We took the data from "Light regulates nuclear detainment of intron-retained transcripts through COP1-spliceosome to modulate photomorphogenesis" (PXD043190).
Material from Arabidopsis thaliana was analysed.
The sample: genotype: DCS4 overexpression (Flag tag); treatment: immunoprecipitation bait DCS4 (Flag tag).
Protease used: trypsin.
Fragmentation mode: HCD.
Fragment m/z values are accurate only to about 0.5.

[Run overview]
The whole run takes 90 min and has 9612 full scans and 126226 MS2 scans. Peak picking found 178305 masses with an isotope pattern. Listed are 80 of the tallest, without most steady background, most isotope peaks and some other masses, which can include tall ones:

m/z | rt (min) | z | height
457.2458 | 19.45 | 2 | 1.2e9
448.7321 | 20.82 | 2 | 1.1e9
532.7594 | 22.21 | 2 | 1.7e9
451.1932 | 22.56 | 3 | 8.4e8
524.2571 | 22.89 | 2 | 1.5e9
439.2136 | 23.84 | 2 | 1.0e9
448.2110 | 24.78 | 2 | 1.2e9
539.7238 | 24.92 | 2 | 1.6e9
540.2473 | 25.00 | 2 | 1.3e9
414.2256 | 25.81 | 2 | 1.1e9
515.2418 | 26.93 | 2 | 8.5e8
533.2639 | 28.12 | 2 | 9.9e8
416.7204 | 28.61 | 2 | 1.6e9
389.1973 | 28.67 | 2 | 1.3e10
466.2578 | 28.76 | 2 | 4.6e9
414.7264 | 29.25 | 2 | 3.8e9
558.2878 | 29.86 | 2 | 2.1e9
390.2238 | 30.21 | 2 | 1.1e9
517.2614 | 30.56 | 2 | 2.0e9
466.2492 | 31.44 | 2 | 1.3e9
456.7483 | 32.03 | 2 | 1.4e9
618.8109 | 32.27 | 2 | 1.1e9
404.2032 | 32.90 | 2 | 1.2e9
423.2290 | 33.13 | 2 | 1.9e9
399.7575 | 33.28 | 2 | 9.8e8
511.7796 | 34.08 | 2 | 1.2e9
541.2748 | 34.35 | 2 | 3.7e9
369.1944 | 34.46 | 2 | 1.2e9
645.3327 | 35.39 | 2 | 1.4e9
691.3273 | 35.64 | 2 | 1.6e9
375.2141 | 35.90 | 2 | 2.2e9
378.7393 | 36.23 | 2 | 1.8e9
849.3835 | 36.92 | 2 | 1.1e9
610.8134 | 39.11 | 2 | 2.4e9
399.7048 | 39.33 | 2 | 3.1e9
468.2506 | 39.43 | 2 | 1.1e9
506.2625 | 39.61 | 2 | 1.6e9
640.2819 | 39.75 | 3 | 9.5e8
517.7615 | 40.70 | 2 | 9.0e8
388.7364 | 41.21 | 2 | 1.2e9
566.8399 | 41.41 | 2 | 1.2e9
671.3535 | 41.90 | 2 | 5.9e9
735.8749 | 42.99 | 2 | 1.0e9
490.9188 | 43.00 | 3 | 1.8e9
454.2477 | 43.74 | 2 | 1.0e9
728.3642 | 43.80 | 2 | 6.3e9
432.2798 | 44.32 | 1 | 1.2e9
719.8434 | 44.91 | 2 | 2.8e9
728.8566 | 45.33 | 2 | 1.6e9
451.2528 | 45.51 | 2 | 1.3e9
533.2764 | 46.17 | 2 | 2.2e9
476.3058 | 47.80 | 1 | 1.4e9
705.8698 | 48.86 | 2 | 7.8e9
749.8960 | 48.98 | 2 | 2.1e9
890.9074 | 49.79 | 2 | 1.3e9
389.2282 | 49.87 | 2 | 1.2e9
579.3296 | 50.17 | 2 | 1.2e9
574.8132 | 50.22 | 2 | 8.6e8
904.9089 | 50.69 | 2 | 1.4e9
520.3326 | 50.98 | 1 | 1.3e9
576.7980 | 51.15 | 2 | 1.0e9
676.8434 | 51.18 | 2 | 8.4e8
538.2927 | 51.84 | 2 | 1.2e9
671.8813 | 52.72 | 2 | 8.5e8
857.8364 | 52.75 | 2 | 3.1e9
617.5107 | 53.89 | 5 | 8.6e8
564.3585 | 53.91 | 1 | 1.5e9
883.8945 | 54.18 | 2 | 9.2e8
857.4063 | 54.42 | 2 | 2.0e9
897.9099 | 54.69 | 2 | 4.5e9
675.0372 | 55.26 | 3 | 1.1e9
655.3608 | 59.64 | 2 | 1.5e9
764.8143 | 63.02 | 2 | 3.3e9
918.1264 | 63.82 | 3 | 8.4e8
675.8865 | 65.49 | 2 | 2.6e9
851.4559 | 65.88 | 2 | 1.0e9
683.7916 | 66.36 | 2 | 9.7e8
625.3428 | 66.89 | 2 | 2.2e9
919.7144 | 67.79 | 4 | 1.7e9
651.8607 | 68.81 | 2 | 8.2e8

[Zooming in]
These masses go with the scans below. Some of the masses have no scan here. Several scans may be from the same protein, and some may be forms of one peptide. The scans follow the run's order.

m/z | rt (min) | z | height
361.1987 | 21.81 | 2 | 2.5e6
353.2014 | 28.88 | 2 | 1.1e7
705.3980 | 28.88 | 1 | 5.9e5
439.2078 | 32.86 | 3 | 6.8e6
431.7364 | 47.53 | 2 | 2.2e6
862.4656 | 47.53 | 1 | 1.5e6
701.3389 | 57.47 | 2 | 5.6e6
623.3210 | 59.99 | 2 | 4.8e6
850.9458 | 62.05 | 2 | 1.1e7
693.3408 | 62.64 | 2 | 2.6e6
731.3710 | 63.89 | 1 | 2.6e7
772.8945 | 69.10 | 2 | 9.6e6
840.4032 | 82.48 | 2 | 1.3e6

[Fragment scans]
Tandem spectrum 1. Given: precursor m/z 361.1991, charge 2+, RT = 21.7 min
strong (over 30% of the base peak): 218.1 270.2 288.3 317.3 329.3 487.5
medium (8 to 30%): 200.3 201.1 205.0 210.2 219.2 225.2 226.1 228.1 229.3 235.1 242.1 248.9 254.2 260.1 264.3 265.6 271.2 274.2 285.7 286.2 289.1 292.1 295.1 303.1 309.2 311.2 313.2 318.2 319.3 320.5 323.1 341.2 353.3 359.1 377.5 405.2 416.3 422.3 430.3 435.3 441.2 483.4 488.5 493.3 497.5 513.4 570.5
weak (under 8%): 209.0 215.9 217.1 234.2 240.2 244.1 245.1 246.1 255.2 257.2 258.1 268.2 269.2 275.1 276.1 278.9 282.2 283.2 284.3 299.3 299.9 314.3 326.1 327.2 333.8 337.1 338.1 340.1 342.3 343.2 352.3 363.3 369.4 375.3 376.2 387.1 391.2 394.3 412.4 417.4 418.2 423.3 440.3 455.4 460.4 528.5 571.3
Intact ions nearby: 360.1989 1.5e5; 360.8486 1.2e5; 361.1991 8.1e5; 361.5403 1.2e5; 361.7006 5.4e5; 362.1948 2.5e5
Match: SM[+15.9949]GLVAK
Chance of being right: 85%
Assigned peaks:
| m/z | ion |
|---|---|
| 218.1 | y2 |
| 317.3 | y3 |
| 430.3 | y4 |
| 487.5 | y5 |
| 235.1 | b2 |
| 292.1 | b3 |
| 405.2 | b4 |
| 299.3 | y3-18 |
| 274.2 | b3-18 |
| 488.5 | y5 M+1 |

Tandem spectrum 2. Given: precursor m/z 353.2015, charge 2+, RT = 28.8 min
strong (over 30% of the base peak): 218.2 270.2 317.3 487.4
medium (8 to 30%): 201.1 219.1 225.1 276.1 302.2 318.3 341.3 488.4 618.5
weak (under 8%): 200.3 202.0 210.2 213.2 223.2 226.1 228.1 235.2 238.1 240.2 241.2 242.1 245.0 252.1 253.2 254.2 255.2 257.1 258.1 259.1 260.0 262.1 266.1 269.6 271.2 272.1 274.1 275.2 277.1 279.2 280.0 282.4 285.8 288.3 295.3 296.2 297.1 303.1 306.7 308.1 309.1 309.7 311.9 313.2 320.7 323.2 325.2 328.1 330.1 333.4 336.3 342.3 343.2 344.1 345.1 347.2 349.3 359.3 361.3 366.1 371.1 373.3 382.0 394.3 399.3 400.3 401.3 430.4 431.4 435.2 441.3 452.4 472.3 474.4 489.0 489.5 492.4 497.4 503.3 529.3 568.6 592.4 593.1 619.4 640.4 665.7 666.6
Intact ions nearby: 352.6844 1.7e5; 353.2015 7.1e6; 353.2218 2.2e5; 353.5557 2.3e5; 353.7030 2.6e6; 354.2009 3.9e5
Compared with scan 1, the neutral mass is about 16.00 Da lighter. Shared peaks include that scan's y2, y3, y4 and y5. Moved by the same mass: that scan's b3 to 276.1.
Match: SMGLVAK
Chance of being right: 99%
Assigned peaks:
| m/z | ion |
|---|---|
| 218.2 | y2 |
| 317.3 | y3 |
| 430.4 | y4 |
| 487.4 | y5 |
| 618.5 | y6 |
| 276.1 | b3 |
| 488.4 | b5 |
| 201.1 | b2-18 |
| 258.1 | b3-18 |
| 431.4 | y4 M+1 |
| 619.4 | y6 M+1 |

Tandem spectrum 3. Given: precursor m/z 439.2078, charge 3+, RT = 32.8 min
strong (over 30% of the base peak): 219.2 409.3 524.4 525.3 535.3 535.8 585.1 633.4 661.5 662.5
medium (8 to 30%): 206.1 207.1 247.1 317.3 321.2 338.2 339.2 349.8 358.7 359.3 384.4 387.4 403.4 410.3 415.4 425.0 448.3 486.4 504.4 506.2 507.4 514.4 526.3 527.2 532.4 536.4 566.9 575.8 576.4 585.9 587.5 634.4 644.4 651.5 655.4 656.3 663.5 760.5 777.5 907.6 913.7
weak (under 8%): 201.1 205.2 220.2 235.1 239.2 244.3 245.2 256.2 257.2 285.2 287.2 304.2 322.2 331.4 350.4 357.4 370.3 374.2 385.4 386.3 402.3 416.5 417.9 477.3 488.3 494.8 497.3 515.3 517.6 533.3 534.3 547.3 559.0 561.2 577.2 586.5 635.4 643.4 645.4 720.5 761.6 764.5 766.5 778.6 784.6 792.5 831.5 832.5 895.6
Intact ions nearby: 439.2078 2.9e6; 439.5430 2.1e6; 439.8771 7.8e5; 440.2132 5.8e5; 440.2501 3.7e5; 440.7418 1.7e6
Match: FVREEMDAYR
Chance of being right: 99%
Assigned peaks:
| m/z | ion |
|---|---|
| 338.2 | y2 |
| 409.3 | y3 |
| 524.4 | y4 |
| 655.4 | y5 |
| 535.3 | y8^2+ |
| 585.1 | y9^2+ |
| 403.4 | b3 |
| 532.4 | b4 |
| 661.5 | b5 |
| 331.4 | b5^2+ |
| 792.5 | b6 |
| 321.2 | y2-17 |
| 643.4 | b5-18 |
| 219.2 | a2 |
| 504.4 | a4 |
| 410.3 | y3 M+1 |
| 525.3 | y4 M+1 |
| 533.3 | b4 M+1 |
| 656.3 | y5 M+1 |
| 662.5 | b5 M+1 |

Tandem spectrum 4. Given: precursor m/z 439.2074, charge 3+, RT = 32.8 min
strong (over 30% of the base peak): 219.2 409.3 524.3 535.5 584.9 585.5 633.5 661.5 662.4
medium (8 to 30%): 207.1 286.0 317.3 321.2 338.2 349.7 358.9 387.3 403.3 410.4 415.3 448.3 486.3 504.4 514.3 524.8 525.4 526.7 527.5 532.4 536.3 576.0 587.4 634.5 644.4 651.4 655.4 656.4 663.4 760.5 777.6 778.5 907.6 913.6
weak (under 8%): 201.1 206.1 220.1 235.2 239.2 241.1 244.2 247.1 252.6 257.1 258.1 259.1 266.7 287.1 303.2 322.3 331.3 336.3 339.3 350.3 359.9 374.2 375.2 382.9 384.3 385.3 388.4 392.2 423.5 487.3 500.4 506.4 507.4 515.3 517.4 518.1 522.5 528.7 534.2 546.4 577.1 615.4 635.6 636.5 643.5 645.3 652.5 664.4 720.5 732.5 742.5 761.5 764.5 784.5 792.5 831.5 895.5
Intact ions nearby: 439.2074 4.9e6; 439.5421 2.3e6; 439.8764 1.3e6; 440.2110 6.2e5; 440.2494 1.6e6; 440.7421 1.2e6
Same precursor as scan 3 and at about the same time. The peaks in common include scan 3's b5^2+, b6, y2, y3, y4, y5, y8^2+ and y9^2+.
Match: FVREEMDAYR
Chance of being right: 99%
Assigned peaks:
| m/z | ion |
|---|---|
| 338.2 | y2 |
| 409.3 | y3 |
| 524.3 | y4 |
| 655.4 | y5 |
| 784.5 | y6 |
| 913.6 | y7 |
| 535.5 | y8^2+ |
| 584.9 | y9^2+ |
| 403.3 | b3 |
| 532.4 | b4 |
| 661.5 | b5 |
| 331.3 | b5^2+ |
| 792.5 | b6 |
| 907.6 | b7 |
| 321.2 | y2-17 |
| 506.4 | y4-18 |
| 448.3 | y7-18^2+ |
| 576.0 | y9-18^2+ |
| 385.3 | b3-18 |
| 514.3 | b4-18 |
| 219.2 | a2 |
| 504.4 | a4 |
| 410.4 | y3 M+1 |
| 656.4 | y5 M+1 |
| 662.4 | b5 M+1 |

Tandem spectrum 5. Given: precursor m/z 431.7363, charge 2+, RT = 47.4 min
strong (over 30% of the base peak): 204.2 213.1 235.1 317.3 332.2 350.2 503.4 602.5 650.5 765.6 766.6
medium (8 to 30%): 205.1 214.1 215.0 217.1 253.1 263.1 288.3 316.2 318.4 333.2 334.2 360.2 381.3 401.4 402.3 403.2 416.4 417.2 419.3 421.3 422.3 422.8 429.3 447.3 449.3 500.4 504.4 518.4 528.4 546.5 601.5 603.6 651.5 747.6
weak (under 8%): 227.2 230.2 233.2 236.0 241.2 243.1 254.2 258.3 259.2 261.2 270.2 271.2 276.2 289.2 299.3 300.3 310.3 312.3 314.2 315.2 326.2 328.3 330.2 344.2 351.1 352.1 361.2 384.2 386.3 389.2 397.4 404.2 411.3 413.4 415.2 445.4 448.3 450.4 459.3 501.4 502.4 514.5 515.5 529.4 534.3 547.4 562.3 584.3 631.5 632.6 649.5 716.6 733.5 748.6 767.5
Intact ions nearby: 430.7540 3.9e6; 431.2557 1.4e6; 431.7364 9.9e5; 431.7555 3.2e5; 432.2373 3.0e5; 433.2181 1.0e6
Match: PDFSVLGK
Chance of being right: 99%
Assigned peaks:
| m/z | ion |
|---|---|
| 204.2 | y2 |
| 317.3 | y3 |
| 416.4 | y4 |
| 503.4 | y5 |
| 650.5 | y6 |
| 765.6 | y7 |
| 213.1 | b2 |
| 360.2 | b3 |
| 447.3 | b4 |
| 546.5 | b5 |
| 299.3 | y3-18 |
| 300.3 | y3-17 |
| 429.3 | b4-18 |
| 332.2 | a3 |
| 419.3 | a4 |
| 518.4 | a5 |
| 422.8 | p-18^2+ |
| 361.2 | b3 M+1 |
| 417.2 | y4 M+1 |
| 448.3 | b4 M+1 |
| 504.4 | y5 M+1 |
| 547.4 | b5 M+1 |
| 651.5 | y6 M+1 |
| 766.6 | y7 M+1 |

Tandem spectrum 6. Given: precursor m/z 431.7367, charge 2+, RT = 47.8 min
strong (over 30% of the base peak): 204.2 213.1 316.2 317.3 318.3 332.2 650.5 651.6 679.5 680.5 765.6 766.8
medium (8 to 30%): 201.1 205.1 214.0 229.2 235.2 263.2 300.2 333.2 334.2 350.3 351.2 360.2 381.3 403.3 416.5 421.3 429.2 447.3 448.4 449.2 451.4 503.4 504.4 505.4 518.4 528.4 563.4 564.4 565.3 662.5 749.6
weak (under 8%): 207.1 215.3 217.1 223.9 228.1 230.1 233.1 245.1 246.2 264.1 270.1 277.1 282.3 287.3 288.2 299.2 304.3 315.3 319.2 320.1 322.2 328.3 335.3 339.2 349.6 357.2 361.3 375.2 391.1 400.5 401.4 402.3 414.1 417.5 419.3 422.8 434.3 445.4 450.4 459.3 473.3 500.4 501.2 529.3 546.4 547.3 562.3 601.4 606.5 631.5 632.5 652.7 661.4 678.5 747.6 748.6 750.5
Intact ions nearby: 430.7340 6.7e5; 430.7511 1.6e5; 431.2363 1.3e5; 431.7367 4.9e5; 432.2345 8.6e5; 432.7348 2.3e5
Same precursor as scan 5 and at about the same time. Recurring here: that scan's b3, b4, y2, y3, y4, y5, y6 and y7.
Match: PDFSVLGK
Chance of being right: 99%
Assigned peaks:
| m/z | ion |
|---|---|
| 204.2 | y2 |
| 317.3 | y3 |
| 416.5 | y4 |
| 503.4 | y5 |
| 650.5 | y6 |
| 765.6 | y7 |
| 213.1 | b2 |
| 360.2 | b3 |
| 447.3 | b4 |
| 429.2 | b4-18 |
| 528.4 | b5-18 |
| 332.2 | a3 |
| 518.4 | a5 |
| 361.3 | b3 M+1 |
| 417.5 | y4 M+1 |
| 448.4 | b4 M+1 |
| 529.3 | b5-18 M+1 |

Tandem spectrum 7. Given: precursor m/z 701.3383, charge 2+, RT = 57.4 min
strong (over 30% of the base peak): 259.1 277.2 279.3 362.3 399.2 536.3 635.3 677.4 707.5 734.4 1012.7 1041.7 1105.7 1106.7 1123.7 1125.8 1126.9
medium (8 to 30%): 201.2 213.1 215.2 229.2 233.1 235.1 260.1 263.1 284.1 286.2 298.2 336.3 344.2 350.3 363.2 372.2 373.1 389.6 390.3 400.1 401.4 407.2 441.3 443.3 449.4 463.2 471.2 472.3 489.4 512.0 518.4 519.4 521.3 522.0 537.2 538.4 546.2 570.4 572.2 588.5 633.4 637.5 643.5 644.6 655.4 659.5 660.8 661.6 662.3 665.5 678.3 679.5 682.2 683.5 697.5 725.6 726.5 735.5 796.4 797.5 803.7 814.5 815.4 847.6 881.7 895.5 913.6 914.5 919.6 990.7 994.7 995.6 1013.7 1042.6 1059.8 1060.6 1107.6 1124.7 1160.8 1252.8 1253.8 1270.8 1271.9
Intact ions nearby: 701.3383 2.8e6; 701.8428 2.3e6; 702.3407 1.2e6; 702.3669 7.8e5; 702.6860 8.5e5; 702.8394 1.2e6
Match: EM[+15.9949]IVVHPDADFL
Chance of being right: 99%
Assigned peaks:
| m/z | ion |
|---|---|
| 279.3 | y2 |
| 677.4 | y6 |
| 814.5 | y7 |
| 913.6 | y8 |
| 1012.7 | y9 |
| 1125.8 | y10 |
| 277.2 | b2 |
| 390.3 | b3 |
| 489.4 | b4 |
| 588.5 | b5 |
| 725.6 | b6 |
| 1123.7 | b10 |
| 1270.8 | b11 |
| 259.1 | b2-18 |
| 372.2 | b3-18 |
| 471.2 | b4-18 |
| 570.4 | b5-18 |
| 707.5 | b6-18 |
| 919.6 | b8-18 |
| 990.7 | b9-18 |
| 1105.7 | b10-18 |
| 1252.8 | b11-18 |
| 362.3 | a3 |
| 373.1 | b3-18 M+1 |
| 678.3 | y6 M+1 |
| 726.5 | b6 M+1 |
| 815.4 | y7 M+1 |
| 914.5 | y8 M+1 |
| 1013.7 | y9 M+1 |
| 1106.7 | b10-18 M+1 |
| 1124.7 | b10 M+1 |
| 1126.9 | y10 M+1 |
| 1253.8 | b11-18 M+1 |
| 1271.9 | b11 M+1 |

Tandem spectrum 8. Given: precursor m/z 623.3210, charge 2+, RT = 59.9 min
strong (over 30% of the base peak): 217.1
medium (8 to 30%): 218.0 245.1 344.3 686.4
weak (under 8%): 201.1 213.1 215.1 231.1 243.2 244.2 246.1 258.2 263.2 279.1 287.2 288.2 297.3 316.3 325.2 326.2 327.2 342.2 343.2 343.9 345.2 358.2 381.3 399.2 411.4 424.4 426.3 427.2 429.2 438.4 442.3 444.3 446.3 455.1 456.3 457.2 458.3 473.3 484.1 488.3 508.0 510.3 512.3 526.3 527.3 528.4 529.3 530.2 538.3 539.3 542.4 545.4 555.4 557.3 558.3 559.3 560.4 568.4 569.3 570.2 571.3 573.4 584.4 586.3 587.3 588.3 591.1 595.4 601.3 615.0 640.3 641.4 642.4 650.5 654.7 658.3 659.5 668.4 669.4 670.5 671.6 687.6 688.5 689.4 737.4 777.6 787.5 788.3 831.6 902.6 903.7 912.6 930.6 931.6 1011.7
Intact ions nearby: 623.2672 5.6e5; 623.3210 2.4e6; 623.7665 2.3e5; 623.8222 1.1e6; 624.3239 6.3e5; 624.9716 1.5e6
Match: LETEGGVPFVPT
Chance of being right: 99%
Assigned peaks:
| m/z | ion |
|---|---|
| 217.1 | y2 |
| 560.4 | y5 |
| 243.2 | b2 |
| 344.3 | b3 |
| 473.3 | b4 |
| 686.4 | b7 |
| 542.4 | y5-18 |
| 641.4 | y6-18 |
| 512.3 | b5-18 |
| 569.3 | b6-18 |
| 668.4 | b7-18 |

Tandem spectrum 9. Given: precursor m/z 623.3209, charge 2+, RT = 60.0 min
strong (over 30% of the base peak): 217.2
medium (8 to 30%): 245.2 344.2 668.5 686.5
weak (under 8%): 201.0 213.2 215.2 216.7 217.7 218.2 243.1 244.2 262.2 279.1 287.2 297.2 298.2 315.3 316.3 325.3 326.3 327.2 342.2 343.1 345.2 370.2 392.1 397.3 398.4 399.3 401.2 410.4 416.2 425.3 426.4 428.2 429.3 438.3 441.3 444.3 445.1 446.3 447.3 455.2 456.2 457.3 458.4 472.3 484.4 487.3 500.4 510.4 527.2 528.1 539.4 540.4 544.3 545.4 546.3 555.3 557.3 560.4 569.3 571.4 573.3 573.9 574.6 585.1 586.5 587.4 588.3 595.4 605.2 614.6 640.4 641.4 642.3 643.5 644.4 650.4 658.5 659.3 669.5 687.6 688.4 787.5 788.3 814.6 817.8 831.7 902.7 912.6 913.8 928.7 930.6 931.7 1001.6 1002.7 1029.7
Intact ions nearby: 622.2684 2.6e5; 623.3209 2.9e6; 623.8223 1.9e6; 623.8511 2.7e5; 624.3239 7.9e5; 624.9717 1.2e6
The same precursor as scan 8 and at about the same time. Recurring here: that scan's b3, b7, y2 and y5.
Match: LETEGGVPFVPT
Chance of being right: 99%
Assigned peaks:
| m/z | ion |
|---|---|
| 217.2 | y2 |
| 560.4 | y5 |
| 344.2 | b3 |
| 686.5 | b7 |
| 641.4 | y6-18 |
| 326.3 | b3-18 |
| 569.3 | b6-18 |
| 668.5 | b7-18 |
| 912.6 | b9-18 |
| 215.2 | a2 |
| 669.5 | b7-18 M+1 |
| 687.6 | b7 M+1 |

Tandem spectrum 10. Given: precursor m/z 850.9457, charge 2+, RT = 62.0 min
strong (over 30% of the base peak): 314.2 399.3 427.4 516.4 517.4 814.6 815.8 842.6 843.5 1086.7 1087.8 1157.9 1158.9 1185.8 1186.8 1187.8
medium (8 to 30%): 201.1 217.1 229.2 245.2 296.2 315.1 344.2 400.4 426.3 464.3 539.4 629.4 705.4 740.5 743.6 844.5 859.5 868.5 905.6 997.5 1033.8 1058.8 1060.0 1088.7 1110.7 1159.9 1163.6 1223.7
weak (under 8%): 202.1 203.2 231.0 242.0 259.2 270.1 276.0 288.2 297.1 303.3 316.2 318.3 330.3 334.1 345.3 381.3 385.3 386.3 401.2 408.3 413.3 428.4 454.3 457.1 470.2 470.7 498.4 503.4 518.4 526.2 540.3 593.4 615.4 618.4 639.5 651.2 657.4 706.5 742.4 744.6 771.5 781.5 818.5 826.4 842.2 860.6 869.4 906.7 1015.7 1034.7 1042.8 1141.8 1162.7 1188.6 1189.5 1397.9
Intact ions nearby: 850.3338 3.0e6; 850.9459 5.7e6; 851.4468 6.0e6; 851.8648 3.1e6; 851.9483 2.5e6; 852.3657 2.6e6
Match: RLETEGGVPFVPTDLA
Chance of being right: 99%
Assigned peaks:
| m/z | ion |
|---|---|
| 203.2 | y2 |
| 318.3 | y3 |
| 516.4 | y5 |
| 615.4 | y6 |
| 859.5 | y8 |
| 1015.7 | y10 |
| 399.3 | b3 |
| 629.4 | b5 |
| 743.6 | b7 |
| 1086.7 | b10 |
| 1185.8 | b11 |
| 498.4 | y5-18 |
| 381.3 | b3-18 |
| 842.2 | p-18^2+ |
| 400.4 | b3 M+1 |
| 860.6 | y8 M+1 |
| 1087.8 | b10 M+1 |
| 1186.8 | b11 M+1 |

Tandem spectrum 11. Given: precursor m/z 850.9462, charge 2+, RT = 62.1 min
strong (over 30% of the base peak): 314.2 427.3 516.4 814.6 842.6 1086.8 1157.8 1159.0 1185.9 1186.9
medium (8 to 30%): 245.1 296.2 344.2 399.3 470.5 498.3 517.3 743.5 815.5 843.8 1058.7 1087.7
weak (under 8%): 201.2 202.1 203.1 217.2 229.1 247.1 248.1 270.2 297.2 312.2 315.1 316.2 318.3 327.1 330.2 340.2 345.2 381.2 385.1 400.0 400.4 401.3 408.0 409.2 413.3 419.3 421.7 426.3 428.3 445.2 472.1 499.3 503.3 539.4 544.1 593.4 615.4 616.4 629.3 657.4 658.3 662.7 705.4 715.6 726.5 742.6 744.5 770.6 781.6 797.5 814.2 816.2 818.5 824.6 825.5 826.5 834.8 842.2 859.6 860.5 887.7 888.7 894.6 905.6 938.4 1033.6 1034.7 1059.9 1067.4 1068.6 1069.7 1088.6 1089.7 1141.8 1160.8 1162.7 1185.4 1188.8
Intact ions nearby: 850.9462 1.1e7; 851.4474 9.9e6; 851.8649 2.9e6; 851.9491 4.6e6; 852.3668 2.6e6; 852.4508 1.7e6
The same precursor as scan 10 and at about the same time. The peaks in common include scan 10's b3, b7, b10, b11, y3, y5, y6 and y8.
Match: RLETEGGVPFVPTDLA
Chance of being right: 99%
Assigned peaks:
| m/z | ion |
|---|---|
| 318.3 | y3 |
| 419.3 | y4 |
| 516.4 | y5 |
| 615.4 | y6 |
| 859.6 | y8 |
| 270.2 | b2 |
| 399.3 | b3 |
| 743.5 | b7 |
| 470.5 | b9^2+ |
| 1086.8 | b10 |
| 1185.9 | b11 |
| 498.3 | y5-18 |
| 726.5 | b7-17 |
| 824.6 | b8-18 |
| 825.5 | b8-17 |
| 1058.7 | a10 |
| 499.3 | y5-18 M+1 |
| 517.3 | y5 M+1 |
| 616.4 | y6 M+1 |
| 826.5 | b8-17 M+1 |
| 860.5 | y8 M+1 |
| 1087.7 | b10 M+1 |
| 1186.9 | b11 M+1 |

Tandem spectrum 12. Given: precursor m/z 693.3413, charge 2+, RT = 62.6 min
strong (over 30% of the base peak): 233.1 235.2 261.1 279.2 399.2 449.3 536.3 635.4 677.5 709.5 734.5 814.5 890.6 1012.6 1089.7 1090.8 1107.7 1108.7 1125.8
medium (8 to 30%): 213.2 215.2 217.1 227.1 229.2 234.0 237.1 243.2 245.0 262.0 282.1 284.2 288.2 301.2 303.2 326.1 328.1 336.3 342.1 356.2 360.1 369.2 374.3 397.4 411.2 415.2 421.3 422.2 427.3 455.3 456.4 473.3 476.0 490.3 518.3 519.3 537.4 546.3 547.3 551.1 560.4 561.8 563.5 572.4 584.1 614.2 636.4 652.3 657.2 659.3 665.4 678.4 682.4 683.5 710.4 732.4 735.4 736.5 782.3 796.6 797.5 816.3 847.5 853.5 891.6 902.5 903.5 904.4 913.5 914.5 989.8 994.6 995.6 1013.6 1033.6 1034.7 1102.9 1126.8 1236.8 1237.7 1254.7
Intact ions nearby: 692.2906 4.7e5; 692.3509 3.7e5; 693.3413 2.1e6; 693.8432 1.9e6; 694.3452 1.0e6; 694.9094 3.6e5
Relative to scan 7, this peptide measures about 15.99 Da lighter. Shared peaks include that scan's y2, y6, y7, y8, y9 and y10. Shifted by that mass: that scan's b2 to 261.1, b3 to 374.3, b4 to 473.3, b5 to 572.4, b6 to 709.5.
Match: EMIVVHPDADFL
Chance of being right: 99%
Assigned peaks:
| m/z | ion |
|---|---|
| 279.2 | y2 |
| 677.5 | y6 |
| 814.5 | y7 |
| 913.5 | y8 |
| 1012.6 | y9 |
| 1125.8 | y10 |
| 261.1 | b2 |
| 374.3 | b3 |
| 473.3 | b4 |
| 572.4 | b5 |
| 709.5 | b6 |
| 1107.7 | b10 |
| 1254.7 | b11 |
| 994.6 | y9-18 |
| 243.2 | b2-18 |
| 356.2 | b3-18 |
| 455.3 | b4-18 |
| 1089.7 | b10-18 |
| 233.1 | a2 |
| 678.4 | y6 M+1 |
| 710.4 | b6 M+1 |
| 914.5 | y8 M+1 |
| 995.6 | y9-18 M+1 |
| 1013.6 | y9 M+1 |
| 1090.8 | b10-18 M+1 |
| 1108.7 | b10 M+1 |
| 1126.8 | y10 M+1 |

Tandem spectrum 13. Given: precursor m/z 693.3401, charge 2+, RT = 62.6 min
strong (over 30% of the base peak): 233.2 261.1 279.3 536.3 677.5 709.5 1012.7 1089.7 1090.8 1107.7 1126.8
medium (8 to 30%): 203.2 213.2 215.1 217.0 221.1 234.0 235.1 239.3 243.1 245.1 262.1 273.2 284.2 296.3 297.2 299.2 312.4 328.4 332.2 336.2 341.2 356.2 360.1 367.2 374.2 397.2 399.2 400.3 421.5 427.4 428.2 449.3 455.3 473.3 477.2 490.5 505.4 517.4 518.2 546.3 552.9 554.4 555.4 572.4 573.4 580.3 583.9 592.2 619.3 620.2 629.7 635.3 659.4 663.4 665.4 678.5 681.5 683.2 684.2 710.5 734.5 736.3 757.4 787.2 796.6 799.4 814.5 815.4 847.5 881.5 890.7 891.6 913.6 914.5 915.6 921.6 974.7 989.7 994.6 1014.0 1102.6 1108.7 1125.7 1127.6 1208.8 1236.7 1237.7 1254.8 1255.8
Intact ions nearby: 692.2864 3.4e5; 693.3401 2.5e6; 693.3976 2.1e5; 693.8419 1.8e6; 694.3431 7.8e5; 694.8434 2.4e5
The same precursor as scan 12 and at about the same time. The peaks in common include scan 12's b10, b11, y2, y6, y7, y8, y9 and y10.
Match: EMIVVHPDADFL
Chance of being right: 99%
Assigned peaks:
| m/z | ion |
|---|---|
| 279.3 | y2 |
| 580.3 | y5 |
| 677.5 | y6 |
| 814.5 | y7 |
| 913.6 | y8 |
| 1012.7 | y9 |
| 1125.7 | y10 |
| 261.1 | b2 |
| 374.2 | b3 |
| 473.3 | b4 |
| 572.4 | b5 |
| 709.5 | b6 |
| 921.6 | b8 |
| 1107.7 | b10 |
| 1254.8 | b11 |
| 243.1 | b2-18 |
| 356.2 | b3-18 |
| 455.3 | b4-18 |
| 1089.7 | b10-18 |
| 1236.7 | b11-18 |
| 233.2 | a2 |
| 678.5 | y6 M+1 |
| 710.5 | b6 M+1 |
| 914.5 | y8 M+1 |
| 1090.8 | b10-18 M+1 |
| 1108.7 | b10 M+1 |
| 1237.7 | b11-18 M+1 |
| 1255.8 | b11 M+1 |

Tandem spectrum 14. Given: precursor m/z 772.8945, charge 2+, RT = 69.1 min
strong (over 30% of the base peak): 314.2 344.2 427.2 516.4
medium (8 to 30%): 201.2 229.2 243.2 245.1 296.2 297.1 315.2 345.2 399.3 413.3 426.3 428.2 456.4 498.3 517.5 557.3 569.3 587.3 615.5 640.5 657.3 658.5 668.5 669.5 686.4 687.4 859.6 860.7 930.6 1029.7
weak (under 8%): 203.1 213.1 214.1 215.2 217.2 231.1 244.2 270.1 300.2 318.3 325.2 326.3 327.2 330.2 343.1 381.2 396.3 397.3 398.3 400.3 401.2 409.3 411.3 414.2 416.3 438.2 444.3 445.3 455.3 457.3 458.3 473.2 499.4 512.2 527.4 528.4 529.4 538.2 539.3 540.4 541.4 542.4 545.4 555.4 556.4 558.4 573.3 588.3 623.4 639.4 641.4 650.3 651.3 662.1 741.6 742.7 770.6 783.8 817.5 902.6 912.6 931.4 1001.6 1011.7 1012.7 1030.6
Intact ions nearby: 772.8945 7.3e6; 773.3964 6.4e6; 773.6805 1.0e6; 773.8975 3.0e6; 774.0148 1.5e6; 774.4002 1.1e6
Compared with scan 10, the neutral mass is about 156.10 Da lighter. Recurring here: that scan's y3, y5, y6 and y8. Moved by the same mass: that scan's b3 to 243.2 (b2 here), b7 to 587.3 (b6 here), b10 to 930.6 (b9 here), b11 to 1029.7 (b10 here).
Match: LETEGGVPFVPTDLA
Chance of being right: 99%
Assigned peaks:
| m/z | ion |
|---|---|
| 318.3 | y3 |
| 516.4 | y5 |
| 615.5 | y6 |
| 859.6 | y8 |
| 243.2 | b2 |
| 344.2 | b3 |
| 587.3 | b6 |
| 686.4 | b7 |
| 930.6 | b9 |
| 1029.7 | b10 |
| 300.2 | y3-18 |
| 498.3 | y5-18 |
| 455.3 | b4-18 |
| 569.3 | b6-18 |
| 668.5 | b7-18 |
| 912.6 | b9-18 |
| 215.2 | a2 |
| 499.4 | y5-18 M+1 |
| 517.5 | y5 M+1 |
| 588.3 | b6 M+1 |
| 669.5 | b7-18 M+1 |
| 687.4 | b7 M+1 |
| 860.7 | y8 M+1 |
| 931.4 | b9 M+1 |
| 1030.6 | b10 M+1 |

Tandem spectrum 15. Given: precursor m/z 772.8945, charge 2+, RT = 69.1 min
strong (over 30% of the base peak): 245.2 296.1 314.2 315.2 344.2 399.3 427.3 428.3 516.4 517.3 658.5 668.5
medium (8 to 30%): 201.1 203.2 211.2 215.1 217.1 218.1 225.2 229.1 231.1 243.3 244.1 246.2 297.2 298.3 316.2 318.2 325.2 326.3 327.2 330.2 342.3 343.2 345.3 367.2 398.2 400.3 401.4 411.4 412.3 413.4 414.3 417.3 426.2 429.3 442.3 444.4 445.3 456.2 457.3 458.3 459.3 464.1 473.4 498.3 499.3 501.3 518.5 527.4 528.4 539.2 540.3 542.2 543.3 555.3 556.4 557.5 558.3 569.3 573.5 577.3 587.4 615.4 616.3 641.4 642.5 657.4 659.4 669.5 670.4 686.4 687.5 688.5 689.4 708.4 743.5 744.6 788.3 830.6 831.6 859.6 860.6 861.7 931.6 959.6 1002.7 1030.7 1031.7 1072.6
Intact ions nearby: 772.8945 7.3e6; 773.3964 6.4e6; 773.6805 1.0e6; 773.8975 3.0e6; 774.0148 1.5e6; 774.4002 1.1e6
Same precursor as scan 14 and at about the same time. The peaks in common include that scan's b2, b3, b6, b7, y3, y5, y6 and y8.
Match: LETEGGVPFVPTDLA
Chance of being right: 99%
Assigned peaks:
| m/z | ion |
|---|---|
| 203.2 | y2 |
| 318.2 | y3 |
| 516.4 | y5 |
| 615.4 | y6 |
| 859.6 | y8 |
| 1072.6 | y11 |
| 243.3 | b2 |
| 344.2 | b3 |
| 473.4 | b4 |
| 587.4 | b6 |
| 686.4 | b7 |
| 225.2 | b2-18 |
| 326.3 | b3-18 |
| 569.3 | b6-18 |
| 668.5 | b7-18 |
| 215.1 | a2 |

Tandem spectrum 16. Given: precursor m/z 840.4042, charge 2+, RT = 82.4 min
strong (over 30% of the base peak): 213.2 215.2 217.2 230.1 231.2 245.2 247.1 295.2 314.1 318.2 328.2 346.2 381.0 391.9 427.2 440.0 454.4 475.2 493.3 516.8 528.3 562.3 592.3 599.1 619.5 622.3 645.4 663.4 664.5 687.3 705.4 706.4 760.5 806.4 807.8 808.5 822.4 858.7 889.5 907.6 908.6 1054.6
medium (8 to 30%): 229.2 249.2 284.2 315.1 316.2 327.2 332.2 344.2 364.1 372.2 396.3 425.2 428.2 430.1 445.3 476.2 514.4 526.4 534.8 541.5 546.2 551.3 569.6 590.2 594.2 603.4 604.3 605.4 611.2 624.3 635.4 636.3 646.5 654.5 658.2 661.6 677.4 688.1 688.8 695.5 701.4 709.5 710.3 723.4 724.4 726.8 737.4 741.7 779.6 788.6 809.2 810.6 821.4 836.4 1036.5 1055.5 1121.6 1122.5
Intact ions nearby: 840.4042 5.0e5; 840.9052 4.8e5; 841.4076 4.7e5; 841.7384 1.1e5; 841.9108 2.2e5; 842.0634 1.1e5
Match: VM[+15.9949]APFTPFFTETLY
Chance of being right: 99%
Assigned peaks:
| m/z | ion |
|---|---|
| 295.2 | y2 |
| 396.3 | y3 |
| 247.1 | b2 |
| 318.2 | b3 |
| 562.3 | b5 |
| 663.4 | b6 |
| 760.5 | b7 |
| 907.6 | b8 |
| 1054.6 | b9 |
| 229.2 | b2-18 |
| 645.4 | b6-18 |
| 1036.5 | b9-18 |
| 635.4 | a6 |
| 646.5 | b6-18 M+1 |
| 664.5 | b6 M+1 |
| 908.6 | b8 M+1 |
| 1055.5 | b9 M+1 |

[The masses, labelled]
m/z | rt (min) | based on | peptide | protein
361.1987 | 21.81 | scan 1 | SM[+15.9949]GLVAK | At4g10320
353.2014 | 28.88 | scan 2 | SMGLVAK | At4g10320
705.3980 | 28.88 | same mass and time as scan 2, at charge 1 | SMGLVAK | At4g10320
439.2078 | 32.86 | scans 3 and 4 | FVREEMDAYR | At4g10320
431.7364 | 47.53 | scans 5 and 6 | PDFSVLGK | At4g10320
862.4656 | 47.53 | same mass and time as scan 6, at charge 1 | PDFSVLGK | At4g10320
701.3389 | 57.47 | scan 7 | EM[+15.9949]IVVHPDADFL | At4g10320
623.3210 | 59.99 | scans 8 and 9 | LETEGGVPFVPT | At4g10320
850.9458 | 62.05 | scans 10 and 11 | RLETEGGVPFVPTDLA | At4g10320
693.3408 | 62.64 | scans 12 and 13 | EMIVVHPDADFL | At4g10320
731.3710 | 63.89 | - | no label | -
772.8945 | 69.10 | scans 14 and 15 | LETEGGVPFVPTDLA | At4g10320
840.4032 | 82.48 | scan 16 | VM[+15.9949]APFTPFFTETLY | At4g10320

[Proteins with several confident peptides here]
- Scans 1, 2, 3, 4, 5, 6, 7, 8, 9, 10, 11, 12, 13, 14, 15 and 16: 8 peptides of Isoleucine--tRNA ligase, cytoplasmic (At4g10320, F4JLM5). These scans cover residues 701-716, 738-747, 800-813, 874-885, 921-928 and 933-939 of its 1190 residues.